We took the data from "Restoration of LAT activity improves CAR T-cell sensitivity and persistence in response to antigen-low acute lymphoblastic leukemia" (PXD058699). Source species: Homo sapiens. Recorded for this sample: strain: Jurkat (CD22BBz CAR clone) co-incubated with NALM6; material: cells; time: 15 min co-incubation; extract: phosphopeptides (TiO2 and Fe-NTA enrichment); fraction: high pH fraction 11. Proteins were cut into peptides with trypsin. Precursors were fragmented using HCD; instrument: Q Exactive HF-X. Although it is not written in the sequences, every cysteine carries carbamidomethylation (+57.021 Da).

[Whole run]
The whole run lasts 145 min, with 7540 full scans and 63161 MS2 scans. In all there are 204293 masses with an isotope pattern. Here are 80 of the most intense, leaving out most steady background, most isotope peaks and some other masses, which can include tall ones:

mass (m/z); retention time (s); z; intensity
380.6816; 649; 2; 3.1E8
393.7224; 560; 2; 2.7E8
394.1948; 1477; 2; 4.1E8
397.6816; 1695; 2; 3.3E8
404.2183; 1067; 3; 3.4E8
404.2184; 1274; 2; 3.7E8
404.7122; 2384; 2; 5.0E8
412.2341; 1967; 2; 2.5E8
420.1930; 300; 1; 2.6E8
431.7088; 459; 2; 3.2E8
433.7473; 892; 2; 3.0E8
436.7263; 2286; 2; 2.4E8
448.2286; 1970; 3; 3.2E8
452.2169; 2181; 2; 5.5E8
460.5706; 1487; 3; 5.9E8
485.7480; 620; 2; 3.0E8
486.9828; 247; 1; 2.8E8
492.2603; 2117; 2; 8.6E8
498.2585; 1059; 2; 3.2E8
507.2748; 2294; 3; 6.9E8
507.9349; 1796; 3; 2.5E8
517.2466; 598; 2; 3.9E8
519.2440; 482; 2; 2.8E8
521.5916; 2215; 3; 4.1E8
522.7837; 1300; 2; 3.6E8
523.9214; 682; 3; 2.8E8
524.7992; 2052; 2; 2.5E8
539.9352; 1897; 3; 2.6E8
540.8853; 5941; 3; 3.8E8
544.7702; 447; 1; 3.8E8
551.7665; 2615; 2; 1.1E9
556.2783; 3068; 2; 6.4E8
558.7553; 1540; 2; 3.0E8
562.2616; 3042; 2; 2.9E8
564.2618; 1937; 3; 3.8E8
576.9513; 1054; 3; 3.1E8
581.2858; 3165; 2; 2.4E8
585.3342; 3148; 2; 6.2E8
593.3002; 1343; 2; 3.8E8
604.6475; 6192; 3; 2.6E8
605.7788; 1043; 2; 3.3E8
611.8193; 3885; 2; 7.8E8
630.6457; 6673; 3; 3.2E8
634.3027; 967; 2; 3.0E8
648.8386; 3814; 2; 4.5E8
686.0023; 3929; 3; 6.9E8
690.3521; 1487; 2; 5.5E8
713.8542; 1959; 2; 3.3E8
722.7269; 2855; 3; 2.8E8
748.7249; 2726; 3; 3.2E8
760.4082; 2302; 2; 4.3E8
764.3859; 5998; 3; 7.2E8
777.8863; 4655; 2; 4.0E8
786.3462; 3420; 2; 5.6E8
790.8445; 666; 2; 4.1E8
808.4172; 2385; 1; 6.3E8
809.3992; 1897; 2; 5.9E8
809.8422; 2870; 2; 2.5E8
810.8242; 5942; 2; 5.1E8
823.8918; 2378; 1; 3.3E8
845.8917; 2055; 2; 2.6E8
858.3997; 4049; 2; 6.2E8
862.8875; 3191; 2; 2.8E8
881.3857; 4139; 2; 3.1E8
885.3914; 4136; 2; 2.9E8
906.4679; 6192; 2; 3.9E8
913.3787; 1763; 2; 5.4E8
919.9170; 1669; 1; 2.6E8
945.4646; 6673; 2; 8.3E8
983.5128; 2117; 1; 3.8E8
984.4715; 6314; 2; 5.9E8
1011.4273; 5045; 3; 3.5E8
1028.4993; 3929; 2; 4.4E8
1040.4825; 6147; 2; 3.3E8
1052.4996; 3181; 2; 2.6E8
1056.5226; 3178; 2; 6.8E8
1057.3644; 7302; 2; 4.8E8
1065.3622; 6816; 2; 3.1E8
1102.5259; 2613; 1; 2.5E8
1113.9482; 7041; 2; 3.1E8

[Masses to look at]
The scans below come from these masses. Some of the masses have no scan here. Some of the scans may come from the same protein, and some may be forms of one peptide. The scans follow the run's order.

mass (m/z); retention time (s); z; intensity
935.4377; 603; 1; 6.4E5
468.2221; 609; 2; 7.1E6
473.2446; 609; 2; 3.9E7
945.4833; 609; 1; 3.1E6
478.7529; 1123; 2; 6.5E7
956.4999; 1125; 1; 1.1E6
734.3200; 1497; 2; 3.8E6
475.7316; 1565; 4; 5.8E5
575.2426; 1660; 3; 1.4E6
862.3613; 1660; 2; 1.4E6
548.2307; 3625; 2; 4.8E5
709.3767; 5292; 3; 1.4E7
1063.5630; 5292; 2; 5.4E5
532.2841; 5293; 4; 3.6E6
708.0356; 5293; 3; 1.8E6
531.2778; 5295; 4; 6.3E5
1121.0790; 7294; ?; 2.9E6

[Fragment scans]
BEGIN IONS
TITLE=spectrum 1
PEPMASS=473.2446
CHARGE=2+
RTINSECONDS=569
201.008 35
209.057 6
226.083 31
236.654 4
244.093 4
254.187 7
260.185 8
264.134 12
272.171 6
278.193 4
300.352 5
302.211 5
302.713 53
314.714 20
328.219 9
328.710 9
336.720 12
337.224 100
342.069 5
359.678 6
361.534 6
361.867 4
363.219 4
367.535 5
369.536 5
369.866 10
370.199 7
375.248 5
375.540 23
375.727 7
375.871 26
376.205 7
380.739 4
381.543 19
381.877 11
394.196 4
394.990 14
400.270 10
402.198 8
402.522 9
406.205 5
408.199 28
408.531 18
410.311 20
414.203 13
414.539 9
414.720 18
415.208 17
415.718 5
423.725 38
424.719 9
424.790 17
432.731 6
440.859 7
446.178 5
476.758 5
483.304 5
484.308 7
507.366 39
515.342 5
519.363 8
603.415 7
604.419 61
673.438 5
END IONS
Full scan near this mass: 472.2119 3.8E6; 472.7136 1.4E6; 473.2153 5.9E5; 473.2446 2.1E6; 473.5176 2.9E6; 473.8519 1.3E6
Sequence: no reliable match

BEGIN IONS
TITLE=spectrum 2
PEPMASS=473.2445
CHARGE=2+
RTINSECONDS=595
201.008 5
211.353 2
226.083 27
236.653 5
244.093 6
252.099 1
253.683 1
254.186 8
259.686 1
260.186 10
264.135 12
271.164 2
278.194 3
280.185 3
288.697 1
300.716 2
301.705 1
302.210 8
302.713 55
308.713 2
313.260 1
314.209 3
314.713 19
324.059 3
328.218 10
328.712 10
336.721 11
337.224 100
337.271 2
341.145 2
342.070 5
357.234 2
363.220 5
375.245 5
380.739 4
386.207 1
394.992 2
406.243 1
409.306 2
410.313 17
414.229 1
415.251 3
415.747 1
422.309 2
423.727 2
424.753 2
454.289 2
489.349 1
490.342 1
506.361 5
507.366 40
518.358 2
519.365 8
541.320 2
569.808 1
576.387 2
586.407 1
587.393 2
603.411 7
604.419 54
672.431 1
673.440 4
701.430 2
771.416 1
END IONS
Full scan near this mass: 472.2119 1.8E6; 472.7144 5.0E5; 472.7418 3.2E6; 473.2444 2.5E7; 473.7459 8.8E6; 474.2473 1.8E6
Sequence: SSS(ph)PPPR(+6)K(+4)
Confidence: very strong
Ions assigned:
244.093: b3-H3PO4
254.186: y4^2
302.713: y5^2
313.260: y2
324.059: b3-H2O
337.224: y6-H3PO4^2
341.145: b4-H3PO4
342.070: b3
357.234: internal PPR(+6)
380.739: y7-H3PO4^2
410.313: y3
454.289: internal PPPR(+6)
490.342: y4-NH3
507.366: y4
587.393: y5-NH3
604.419: y5
673.440: y6-H3PO4
771.416: y6

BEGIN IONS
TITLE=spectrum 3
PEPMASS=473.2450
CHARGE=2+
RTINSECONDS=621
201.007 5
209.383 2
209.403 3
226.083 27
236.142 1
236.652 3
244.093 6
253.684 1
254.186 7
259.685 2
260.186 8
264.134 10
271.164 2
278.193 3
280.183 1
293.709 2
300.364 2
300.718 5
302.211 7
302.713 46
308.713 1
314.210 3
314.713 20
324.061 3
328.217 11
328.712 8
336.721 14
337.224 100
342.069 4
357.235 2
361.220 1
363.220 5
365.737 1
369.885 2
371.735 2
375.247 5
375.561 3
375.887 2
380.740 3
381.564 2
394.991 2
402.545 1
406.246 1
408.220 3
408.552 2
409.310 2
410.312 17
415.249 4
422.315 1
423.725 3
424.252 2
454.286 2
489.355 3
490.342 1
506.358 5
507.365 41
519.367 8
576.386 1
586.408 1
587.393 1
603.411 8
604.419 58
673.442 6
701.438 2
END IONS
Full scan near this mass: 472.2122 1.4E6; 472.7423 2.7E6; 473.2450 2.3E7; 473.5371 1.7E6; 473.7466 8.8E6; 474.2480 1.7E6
Sequence: SSS(ph)PPPR(+6)K(+4)
Confidence: very weak
Ions assigned:
244.093: b3-H3PO4
254.186: y4^2
302.713: y5^2
324.061: b3-H2O
337.224: y6-H3PO4^2
342.069: b3
357.235: internal PPR(+6)
380.740: y7-H3PO4^2
410.312: y3
424.252: precursor-H3PO4^2
454.286: internal PPPR(+6)
489.355: y4-H2O
490.342: y4-NH3
507.365: y4
587.393: y5-NH3
604.419: y5
673.442: y6-H3PO4

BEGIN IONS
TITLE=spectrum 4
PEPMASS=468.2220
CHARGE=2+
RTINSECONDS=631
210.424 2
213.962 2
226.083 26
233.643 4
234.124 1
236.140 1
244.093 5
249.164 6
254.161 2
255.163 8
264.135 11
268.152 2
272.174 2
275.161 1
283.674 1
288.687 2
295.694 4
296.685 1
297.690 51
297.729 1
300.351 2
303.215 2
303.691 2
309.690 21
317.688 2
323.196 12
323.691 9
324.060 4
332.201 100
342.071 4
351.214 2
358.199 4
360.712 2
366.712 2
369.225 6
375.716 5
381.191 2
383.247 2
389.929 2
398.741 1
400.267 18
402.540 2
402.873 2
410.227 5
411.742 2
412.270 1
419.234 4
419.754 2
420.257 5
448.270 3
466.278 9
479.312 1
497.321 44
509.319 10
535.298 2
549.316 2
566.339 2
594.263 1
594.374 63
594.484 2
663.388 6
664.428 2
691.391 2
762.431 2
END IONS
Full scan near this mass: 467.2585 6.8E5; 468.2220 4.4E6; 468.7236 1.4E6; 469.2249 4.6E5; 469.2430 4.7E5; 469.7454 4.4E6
Against scan 2, this peptide measures about 10.05 Da lighter. The peaks in common include scan 2's b3. Moved by the same mass, divided by the ion's charge: that scan's y2 to 303.215, y3 to 400.267, y4 to 497.321, y4^2 to 249.164, y5 to 594.374.
Sequence: SSS(ph)PPPRK
Confidence: strong
Ions assigned:
244.093: b3-H3PO4
249.164: y4^2
254.161: internal PR
297.690: y5^2
303.215: y2
324.060: b3-H2O
332.201: y6-H3PO4^2
342.071: b3
351.214: internal PPR
375.716: y7-H3PO4^2
381.191: y6^2
400.267: y3
419.234: precursor-H3PO4^2
448.270: internal PPPR
479.312: y4-H2O
497.321: y4
594.374: y5

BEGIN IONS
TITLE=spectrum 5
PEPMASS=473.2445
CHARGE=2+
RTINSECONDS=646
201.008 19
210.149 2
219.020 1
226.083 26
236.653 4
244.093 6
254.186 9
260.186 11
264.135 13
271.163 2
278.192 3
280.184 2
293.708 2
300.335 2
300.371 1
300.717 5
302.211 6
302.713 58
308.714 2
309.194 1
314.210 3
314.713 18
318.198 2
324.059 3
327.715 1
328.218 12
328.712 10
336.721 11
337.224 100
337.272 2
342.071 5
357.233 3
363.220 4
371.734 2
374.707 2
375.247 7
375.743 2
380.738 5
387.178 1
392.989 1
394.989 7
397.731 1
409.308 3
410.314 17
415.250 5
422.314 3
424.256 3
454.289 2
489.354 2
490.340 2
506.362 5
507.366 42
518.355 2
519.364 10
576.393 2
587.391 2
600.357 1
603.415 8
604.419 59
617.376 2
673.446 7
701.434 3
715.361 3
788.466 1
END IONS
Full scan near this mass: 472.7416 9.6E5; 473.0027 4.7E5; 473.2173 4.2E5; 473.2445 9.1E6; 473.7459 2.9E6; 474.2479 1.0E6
Same precursor as scan 2. The peaks in common include that scan's b3, y3, y4, y4^2, y5 and y5^2.
Sequence: SSS(ph)PPPR(+6)K(+4)
Confidence: very strong
Ions assigned:
244.093: b3-H3PO4
254.186: y4^2
302.713: y5^2
324.059: b3-H2O
337.224: y6-H3PO4^2
342.071: b3
357.233: internal PPR(+6)
380.738: y7-H3PO4^2
410.314: y3
424.256: precursor-H3PO4^2
454.289: internal PPPR(+6)
489.354: y4-H2O
490.340: y4-NH3
507.366: y4
587.391: y5-NH3
604.419: y5
673.446: y6-H3PO4

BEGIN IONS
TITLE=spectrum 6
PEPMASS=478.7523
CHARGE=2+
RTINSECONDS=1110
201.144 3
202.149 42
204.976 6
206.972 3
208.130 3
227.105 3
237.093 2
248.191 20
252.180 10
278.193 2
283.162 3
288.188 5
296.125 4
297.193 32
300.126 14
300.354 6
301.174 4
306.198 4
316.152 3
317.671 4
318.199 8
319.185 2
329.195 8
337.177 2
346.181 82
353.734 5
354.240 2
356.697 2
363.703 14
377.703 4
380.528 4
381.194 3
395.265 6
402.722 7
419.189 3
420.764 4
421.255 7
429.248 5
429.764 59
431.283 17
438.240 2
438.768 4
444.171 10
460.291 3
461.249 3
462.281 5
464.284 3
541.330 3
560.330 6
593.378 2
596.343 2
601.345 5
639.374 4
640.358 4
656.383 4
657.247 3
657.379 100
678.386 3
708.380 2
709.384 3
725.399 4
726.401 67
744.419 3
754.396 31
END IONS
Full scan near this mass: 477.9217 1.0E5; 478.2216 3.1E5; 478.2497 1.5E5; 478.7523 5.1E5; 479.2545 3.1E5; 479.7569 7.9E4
Sequence: K(+4)S(ph)PEIHR(+6)
Confidence: very strong
Ions assigned:
202.149: b2-H3PO4
227.105: internal PE
300.126: b2
301.174: y2-NH3
318.199: y2
329.195: y5^2
363.703: y6-H3PO4^2
429.764: precursor-H3PO4^2
431.283: y3
541.330: b5-H3PO4
560.330: y4
639.374: y5-H2O
640.358: y5-NH3
657.379: y5
678.386: b6-H3PO4
726.401: y6-H3PO4

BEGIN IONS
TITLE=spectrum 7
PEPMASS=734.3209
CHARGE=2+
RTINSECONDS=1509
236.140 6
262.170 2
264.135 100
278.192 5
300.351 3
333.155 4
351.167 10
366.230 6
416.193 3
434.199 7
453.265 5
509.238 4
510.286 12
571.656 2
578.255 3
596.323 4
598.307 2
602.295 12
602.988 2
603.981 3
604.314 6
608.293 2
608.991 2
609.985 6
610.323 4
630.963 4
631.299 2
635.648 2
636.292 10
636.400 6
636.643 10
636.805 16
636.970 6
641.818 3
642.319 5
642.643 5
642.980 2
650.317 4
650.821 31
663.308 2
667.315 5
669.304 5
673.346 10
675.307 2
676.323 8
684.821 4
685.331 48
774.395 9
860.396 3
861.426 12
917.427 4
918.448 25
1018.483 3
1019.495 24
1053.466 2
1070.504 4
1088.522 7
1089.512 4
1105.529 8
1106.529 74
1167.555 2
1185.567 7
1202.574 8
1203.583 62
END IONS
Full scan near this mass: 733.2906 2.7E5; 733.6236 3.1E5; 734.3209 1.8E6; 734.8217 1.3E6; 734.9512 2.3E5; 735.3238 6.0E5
Sequence: S(ph)PPSTGSTYGSSQK(+4)
Confidence: very strong
Ions assigned:
262.170: y2-NH3
264.135: b3-H3PO4
351.167: b4-H3PO4
366.230: y3
453.265: y4
509.238: b6-H3PO4
510.286: y5
602.295: y12^2
641.818: y13-H2O^2
642.319: y13-H2O^2 isotope
650.821: y13^2
673.346: y6
685.331: precursor-H3PO4^2
774.395: y7
861.426: y8
918.448: y9
1019.495: y10
1088.522: y11-H2O
1089.512: y11-NH3
1106.529: y11
1185.567: y12-H2O
1203.583: y12

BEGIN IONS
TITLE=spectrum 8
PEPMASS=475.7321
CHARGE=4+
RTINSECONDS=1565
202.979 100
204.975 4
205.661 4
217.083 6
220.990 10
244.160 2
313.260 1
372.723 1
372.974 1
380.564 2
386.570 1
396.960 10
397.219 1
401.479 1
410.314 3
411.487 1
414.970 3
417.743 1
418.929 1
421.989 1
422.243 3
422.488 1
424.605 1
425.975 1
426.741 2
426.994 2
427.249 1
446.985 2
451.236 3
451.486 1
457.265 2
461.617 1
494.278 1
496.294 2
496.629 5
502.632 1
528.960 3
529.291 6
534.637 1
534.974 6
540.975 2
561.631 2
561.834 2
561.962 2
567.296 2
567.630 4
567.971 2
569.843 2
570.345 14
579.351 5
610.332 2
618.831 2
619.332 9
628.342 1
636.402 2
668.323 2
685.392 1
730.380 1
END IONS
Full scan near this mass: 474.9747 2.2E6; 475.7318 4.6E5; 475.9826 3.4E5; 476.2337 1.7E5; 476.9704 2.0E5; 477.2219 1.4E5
Sequence: TDSEK(+4)PFR(+6)GS(ph)QS(ph)PK(+4)R(+6)
Confidence: weak
Lower-ranked matches: TDS(ph)EK(+4)PFR(+6)GSQS(ph)PK(+4)R(+6) (very weak)
The site of the modification is ambiguous.
Ions assigned, assuming the first:
205.661: y3^2
217.083: b2
313.260: y2
410.314: y3
451.236: precursor-H3PO4^4
451.486: precursor-H3PO4^4 isotope
619.332: y10-H3PO4^2
668.323: y10^2
685.392: y11-H3PO4^2

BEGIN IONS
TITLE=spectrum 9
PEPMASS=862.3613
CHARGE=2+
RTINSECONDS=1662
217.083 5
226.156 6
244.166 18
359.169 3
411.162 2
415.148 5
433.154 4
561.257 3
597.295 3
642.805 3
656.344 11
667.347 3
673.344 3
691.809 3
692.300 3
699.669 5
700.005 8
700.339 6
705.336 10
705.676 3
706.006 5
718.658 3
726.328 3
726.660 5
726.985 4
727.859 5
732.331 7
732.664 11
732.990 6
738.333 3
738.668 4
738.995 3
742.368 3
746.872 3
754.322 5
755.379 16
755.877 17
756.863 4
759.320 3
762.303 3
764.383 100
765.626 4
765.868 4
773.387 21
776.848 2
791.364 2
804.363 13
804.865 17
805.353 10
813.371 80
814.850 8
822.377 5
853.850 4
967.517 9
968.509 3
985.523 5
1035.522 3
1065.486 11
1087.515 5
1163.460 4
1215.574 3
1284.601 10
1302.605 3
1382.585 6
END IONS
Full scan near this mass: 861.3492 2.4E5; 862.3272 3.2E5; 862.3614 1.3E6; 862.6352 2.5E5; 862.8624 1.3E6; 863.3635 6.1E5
Sequence: TDSEKPFRGS(ph)QS(ph)PK
Confidence: strong
Ions assigned:
217.083: b2
226.156: y2-H2O
244.166: y2
411.162: y3
415.148: b4-H2O
433.154: b4
561.257: b5
597.295: y10-H3PO4^2
705.336: y12-H3PO4^2
754.322: y12^2
813.371: precursor-H3PO4^2
853.850: precursor-NH3^2
1065.486: y9-H3PO4
1087.515: b10-H3PO4
1163.460: y9
1215.574: b11-H3PO4
1382.585: b12-H3PO4

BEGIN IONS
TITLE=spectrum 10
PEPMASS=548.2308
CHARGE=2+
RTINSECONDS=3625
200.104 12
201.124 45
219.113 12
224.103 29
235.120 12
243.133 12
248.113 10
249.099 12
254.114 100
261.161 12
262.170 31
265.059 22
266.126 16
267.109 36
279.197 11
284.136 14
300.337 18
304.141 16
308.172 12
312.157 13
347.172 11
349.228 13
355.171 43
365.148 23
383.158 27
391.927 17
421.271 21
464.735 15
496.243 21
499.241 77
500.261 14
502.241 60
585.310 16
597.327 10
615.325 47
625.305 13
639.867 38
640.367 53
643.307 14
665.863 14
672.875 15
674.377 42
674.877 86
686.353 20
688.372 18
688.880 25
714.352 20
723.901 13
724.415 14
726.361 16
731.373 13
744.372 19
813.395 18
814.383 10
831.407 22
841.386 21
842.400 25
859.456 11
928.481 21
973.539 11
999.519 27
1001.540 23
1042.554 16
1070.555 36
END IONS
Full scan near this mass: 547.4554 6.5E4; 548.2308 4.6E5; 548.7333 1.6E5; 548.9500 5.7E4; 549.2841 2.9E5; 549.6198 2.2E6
Sequence: S(ph)PSELFAQH
Confidence: very strong
Ions assigned:
200.104: internal AQ
219.113: internal FA
243.133: internal EL
254.114: b3-H3PO4
261.161: internal LF
265.059: b2
266.126: y2-H2O
267.109: y2-NH3
284.136: y2
308.172: y5^2
347.172: internal FAQ
355.171: y3
383.158: b4-H3PO4
464.735: y8^2
496.243: b5-H3PO4
499.241: precursor-H3PO4^2
502.241: y4
615.325: y5
643.307: b6-H3PO4
714.352: b7-H3PO4
726.361: y6-H2O
744.372: y6
813.395: y7-H2O
814.383: y7-NH3
831.407: y7
842.400: b8-H3PO4

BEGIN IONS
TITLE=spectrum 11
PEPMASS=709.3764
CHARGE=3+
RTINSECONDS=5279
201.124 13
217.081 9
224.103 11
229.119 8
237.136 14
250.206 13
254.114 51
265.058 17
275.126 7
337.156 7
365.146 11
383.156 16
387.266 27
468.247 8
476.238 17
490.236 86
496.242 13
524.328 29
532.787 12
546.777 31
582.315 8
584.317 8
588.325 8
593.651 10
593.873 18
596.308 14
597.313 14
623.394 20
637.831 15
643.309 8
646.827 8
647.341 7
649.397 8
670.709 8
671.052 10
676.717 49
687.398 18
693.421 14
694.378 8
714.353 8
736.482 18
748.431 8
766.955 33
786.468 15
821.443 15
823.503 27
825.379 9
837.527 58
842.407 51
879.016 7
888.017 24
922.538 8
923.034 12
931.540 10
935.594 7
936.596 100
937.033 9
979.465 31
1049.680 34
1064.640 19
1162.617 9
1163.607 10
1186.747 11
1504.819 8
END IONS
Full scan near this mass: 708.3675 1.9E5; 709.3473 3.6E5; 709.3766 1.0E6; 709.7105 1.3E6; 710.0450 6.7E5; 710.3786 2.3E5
Sequence: S(ph)PSELFAQHIVTIVHHVK(+4)
Confidence: strong
Ions assigned:
201.124: internal VT
217.081: internal SE
237.136: internal VH
250.206: y2
254.114: b3-H3PO4
265.058: b2
275.126: internal HH
383.156: b4-H3PO4
387.266: y3
490.236: b9-H3PO4^2
496.242: b5-H3PO4
524.328: y4
546.777: b10-H3PO4^2
593.873: y10^2
596.308: b11-H3PO4^2
623.394: y5
643.309: b6-H3PO4
646.827: b12-H3PO4^2
649.397: y11-NH3^2
676.717: precursor-H3PO4^3
693.421: y12^2
714.353: b7-H3PO4
736.482: y6
766.955: y13^2
821.443: b15-H3PO4^2
823.503: y14^2
837.527: y7
842.407: b8-H3PO4
879.016: y15-H2O^2
888.017: y15^2
922.538: y16-H2O^2
923.034: y16-NH3^2
931.540: y16^2
936.596: y8
979.465: b9-H3PO4
1049.680: y9
1186.747: y10
1504.819: b14-H3PO4

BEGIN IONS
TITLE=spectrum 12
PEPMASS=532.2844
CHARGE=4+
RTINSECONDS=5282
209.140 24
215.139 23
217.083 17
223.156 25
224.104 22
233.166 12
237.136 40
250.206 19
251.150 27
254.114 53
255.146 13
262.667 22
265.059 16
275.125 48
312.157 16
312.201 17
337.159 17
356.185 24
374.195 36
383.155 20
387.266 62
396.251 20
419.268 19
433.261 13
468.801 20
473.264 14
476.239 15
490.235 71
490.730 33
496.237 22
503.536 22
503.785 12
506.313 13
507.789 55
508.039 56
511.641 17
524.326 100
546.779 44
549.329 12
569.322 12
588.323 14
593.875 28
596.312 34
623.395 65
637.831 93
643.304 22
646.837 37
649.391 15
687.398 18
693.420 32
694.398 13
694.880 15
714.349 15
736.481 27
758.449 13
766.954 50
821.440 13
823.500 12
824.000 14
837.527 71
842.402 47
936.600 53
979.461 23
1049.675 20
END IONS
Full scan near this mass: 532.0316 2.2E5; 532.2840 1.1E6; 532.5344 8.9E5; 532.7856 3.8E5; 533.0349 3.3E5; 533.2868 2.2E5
Same neutral mass as scan 11, in a different charge state and at about the same time. The peaks in common include scan 11's y6, y7, y8, y9, y10^2, y12^2, y13^2 and y14^2.
Sequence: S(ph)PSELFAQHIVTIVHHVK(+4)
Confidence: very strong
Ions assigned:
209.140: internal VH-CO
215.139: internal TI
217.083: internal SE
223.156: internal HI-CO
237.136: internal VH
250.206: y2
251.150: internal HI
254.114: b3-H3PO4
262.667: y4^2
265.059: b2
275.125: internal HH
312.201: y5^2
374.195: internal VHH
383.155: b4-H3PO4
387.266: y3
396.251: y10^3
419.268: y7^2
468.801: y8^2
473.264: internal VHHV
490.235: b9-H3PO4^2
496.237: b5-H3PO4
506.313: y4-H2O
507.789: precursor-H3PO4^4
508.039: precursor-H3PO4^4 isotope
511.641: y13^3
524.326: y4
546.779: b10-H3PO4^2
549.329: y14^3
593.875: y10^2
596.312: b11-H3PO4^2
623.395: y5
643.304: b6-H3PO4
646.837: b12-H3PO4^2
649.391: y11-NH3^2
693.420: y12^2
714.349: b7-H3PO4
736.481: y6
758.449: y13-NH3^2
766.954: y13^2
821.440: b15-H3PO4^2
823.500: y14^2
824.000: y14^2 isotope
837.527: y7
842.402: b8-H3PO4
936.600: y8
979.461: b9-H3PO4
1049.675: y9

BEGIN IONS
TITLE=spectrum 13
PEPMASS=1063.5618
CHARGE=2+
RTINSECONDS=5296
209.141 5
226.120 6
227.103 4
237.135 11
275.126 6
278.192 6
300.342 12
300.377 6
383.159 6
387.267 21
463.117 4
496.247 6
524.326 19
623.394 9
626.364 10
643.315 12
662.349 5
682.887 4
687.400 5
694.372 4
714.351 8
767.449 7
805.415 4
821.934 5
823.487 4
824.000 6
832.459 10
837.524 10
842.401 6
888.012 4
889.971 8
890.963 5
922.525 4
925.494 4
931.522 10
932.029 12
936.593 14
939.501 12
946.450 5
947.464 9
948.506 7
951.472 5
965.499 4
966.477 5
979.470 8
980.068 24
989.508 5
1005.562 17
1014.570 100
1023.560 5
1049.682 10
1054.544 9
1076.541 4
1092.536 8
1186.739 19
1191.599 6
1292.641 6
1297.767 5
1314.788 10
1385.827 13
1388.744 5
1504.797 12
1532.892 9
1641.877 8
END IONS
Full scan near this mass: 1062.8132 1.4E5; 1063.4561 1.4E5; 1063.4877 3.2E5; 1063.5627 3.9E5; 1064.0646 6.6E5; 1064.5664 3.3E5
The same neutral mass as scan 12, in a different charge state and at about the same time. Recurring here: that scan's y3, y4, y5, y7, y8, y9 and y14^2.
Sequence: S(ph)PSELFAQHIVTIVHHVK(+4)
Confidence: strong
Ions assigned:
209.141: internal VH-CO
237.135: internal VH
275.126: internal HH
383.159: b4-H3PO4
387.267: y3
463.117: b4-H2O
496.247: b5-H3PO4
524.326: y4
623.394: y5
643.315: b6-H3PO4
714.351: b7-H3PO4
823.487: y14^2
837.524: y7
842.401: b8-H3PO4
888.012: y15^2
889.971: b16-H3PO4^2
922.525: y16-H2O^2
931.522: y16^2
932.029: y16^2 isotope
936.593: y8
939.501: b17-H3PO4^2
979.470: b9-H3PO4
980.068: y17^2
1014.570: precursor-H3PO4^2
1049.682: y9
1054.544: precursor-H2O^2
1092.536: b10-H3PO4
1186.739: y10
1191.599: b11-H3PO4
1292.641: b12-H3PO4
1297.767: y11-NH3
1314.788: y11
1385.827: y12
1504.797: b14-H3PO4
1532.892: y13
1641.877: b15-H3PO4

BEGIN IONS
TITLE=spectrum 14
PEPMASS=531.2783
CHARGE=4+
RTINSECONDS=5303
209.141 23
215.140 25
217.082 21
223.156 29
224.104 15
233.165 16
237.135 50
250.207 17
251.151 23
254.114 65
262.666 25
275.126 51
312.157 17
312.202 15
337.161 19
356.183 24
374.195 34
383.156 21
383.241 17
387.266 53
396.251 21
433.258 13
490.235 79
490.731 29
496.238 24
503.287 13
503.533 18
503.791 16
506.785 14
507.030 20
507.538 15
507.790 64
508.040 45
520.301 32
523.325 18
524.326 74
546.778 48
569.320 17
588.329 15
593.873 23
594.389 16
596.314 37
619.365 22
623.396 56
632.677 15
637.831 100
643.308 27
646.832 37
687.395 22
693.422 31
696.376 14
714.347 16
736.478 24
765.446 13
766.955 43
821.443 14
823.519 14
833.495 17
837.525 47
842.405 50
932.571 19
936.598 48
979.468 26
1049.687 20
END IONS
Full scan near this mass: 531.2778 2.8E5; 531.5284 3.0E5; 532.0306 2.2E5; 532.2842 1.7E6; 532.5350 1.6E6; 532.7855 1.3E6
Relative to scan 11, this peptide measures about 4.02 Da lighter. Shifted by that mass: scan 11's y3 to 383.241, y4 to 520.301, y5 to 619.365, y7 to 833.495, y8 to 932.571.
Sequence: S(ph)PSELFAQHIVTIVHHVK
Confidence: very strong
Ions assigned:
254.114: b3-H3PO4
337.161: internal AQH
374.195: internal VHH
383.156: b4-H3PO4
383.241: y3
490.235: b9-H3PO4^2
496.238: b5-H3PO4
506.785: precursor-H3PO4^4
520.301: y4
523.325: y9^2
546.778: b10-H3PO4^2
596.314: b11-H3PO4^2
619.365: y5
643.308: b6-H3PO4
646.832: b12-H3PO4^2
714.347: b7-H3PO4
821.443: b15-H3PO4^2
833.495: y7
842.405: b8-H3PO4
932.571: y8
979.468: b9-H3PO4

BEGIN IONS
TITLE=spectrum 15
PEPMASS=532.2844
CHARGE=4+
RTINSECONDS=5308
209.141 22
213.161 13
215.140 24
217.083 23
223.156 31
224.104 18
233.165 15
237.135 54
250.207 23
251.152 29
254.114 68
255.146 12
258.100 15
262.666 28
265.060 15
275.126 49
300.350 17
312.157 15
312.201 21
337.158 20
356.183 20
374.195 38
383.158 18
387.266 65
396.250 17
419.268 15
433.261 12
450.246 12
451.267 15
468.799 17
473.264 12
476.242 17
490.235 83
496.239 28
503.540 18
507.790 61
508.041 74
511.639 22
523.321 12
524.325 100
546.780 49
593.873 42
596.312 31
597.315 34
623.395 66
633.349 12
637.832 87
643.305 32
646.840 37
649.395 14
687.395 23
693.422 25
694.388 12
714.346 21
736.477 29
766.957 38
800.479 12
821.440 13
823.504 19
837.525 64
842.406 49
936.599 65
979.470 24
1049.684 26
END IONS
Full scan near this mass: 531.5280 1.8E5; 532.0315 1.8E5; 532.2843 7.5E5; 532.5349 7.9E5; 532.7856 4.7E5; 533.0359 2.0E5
The same precursor as scan 12 and at about the same time. The peaks in common include that scan's y8^2, y9, y10^2, y10^3, y12^2, y13^2, y13^3 and y14^2.
Sequence: S(ph)PSELFAQHIVTIVHHVK(+4)
Confidence: very strong
Ions assigned:
209.141: internal VH-CO
213.161: internal IV
215.140: internal TI
217.083: internal SE
223.156: internal HI-CO
237.135: internal VH
250.207: y2
251.152: internal HI
254.114: b3-H3PO4
262.666: y4^2
265.060: b2
275.126: internal HH
312.201: y5^2
374.195: internal VHH
383.158: b4-H3PO4
387.266: y3
396.250: y10^3
419.268: y7^2
450.246: internal AQHI
451.267: internal HIVT
468.799: y8^2
473.264: internal VHHV
490.235: b9-H3PO4^2
496.239: b5-H3PO4
507.790: precursor-H3PO4^4
508.041: precursor-H3PO4^4 isotope
511.639: y13^3
524.325: y4
546.780: b10-H3PO4^2
593.873: y10^2
596.312: b11-H3PO4^2
623.395: y5
643.305: b6-H3PO4
646.840: b12-H3PO4^2
649.395: y11-NH3^2
693.422: y12^2
714.346: b7-H3PO4
736.477: y6
766.957: y13^2
821.440: b15-H3PO4^2
823.504: y14^2
837.525: y7
842.406: b8-H3PO4
936.599: y8
979.470: b9-H3PO4
1049.684: y9

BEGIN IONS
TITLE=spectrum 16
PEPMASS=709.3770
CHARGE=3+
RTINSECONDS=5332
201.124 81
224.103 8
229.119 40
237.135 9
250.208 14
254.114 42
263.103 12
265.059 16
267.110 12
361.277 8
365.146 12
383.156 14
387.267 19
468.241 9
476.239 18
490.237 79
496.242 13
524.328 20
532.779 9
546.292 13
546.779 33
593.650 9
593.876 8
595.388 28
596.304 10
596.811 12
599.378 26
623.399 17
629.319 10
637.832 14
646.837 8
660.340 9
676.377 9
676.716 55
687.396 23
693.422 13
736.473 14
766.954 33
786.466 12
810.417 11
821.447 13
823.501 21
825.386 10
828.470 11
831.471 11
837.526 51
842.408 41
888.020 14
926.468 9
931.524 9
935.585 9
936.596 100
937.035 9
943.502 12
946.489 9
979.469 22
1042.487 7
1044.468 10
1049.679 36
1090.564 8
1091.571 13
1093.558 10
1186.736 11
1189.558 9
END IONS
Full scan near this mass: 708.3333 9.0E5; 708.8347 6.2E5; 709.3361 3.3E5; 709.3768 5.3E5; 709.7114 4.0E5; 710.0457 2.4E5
The same neutral mass as scan 13, in a different charge state. Recurring here: that scan's y5, y7, y8, y9, y10, y14^2, y15^2 and y16^2.
Sequence: S(ph)PSELFAQHIVTIVHHVK(+4)
Confidence: very strong
Ions assigned:
201.124: internal VT
237.135: internal VH
250.208: y2
254.114: b3-H3PO4
265.059: b2
383.156: b4-H3PO4
387.267: y3
490.237: b9-H3PO4^2
496.242: b5-H3PO4
524.328: y4
546.779: b10-H3PO4^2
593.876: y10^2
623.399: y5
646.837: b12-H3PO4^2
676.716: precursor-H3PO4^3
693.422: y12^2
736.473: y6
766.954: y13^2
821.447: b15-H3PO4^2
823.501: y14^2
837.526: y7
842.408: b8-H3PO4
888.020: y15^2
931.524: y16^2
936.596: y8
979.469: b9-H3PO4
1049.679: y9
1186.736: y10

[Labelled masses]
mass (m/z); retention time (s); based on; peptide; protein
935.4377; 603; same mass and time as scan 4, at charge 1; SSS(ph)PPPRK; THRAP3
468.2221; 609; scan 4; SSS(ph)PPPRK; THRAP3
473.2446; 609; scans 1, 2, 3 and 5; SSS(ph)PPPR(+6)K(+4); THRAP3
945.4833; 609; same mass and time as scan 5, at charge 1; SSS(ph)PPPR(+6)K(+4); THRAP3
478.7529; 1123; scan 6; K(+4)S(ph)PEIHR(+6); THRAP3 (or a close relative)
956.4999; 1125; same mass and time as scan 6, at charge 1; K(+4)S(ph)PEIHR(+6); THRAP3 (or a close relative)
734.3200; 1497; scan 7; S(ph)PPSTGSTYGSSQK(+4); THRAP3
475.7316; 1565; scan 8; TDSEK(+4)PFR(+6)GS(ph)QS(ph)PK(+4)R(+6) (only a guess); THRAP3, if the peptide is right
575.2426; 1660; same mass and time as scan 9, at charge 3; TDSEKPFRGS(ph)QS(ph)PK; THRAP3
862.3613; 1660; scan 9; TDSEKPFRGS(ph)QS(ph)PK; THRAP3
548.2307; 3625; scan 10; S(ph)PSELFAQH; THRAP3
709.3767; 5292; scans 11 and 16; S(ph)PSELFAQHIVTIVHHVK(+4); THRAP3
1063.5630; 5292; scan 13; S(ph)PSELFAQHIVTIVHHVK(+4); THRAP3
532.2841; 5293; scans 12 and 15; S(ph)PSELFAQHIVTIVHHVK(+4); THRAP3
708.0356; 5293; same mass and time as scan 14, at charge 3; S(ph)PSELFAQHIVTIVHHVK; THRAP3
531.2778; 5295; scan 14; S(ph)PSELFAQHIVTIVHHVK; THRAP3
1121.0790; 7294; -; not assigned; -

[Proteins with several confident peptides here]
- Scans 2, 4, 5, 6, 7, 9, 10, 11, 12, 13, 14, 15 and 16: 6 peptides of Thyroid hormone receptor-associated protein 3 (THRAP3, Q9Y2W1). These scans cover residues 320-333, 397-410, 533-540, 622-639 and 671-677 of its 955 residues. 1 of the peptides could also come from a close relative. Scans 3 and 8 may belong here too.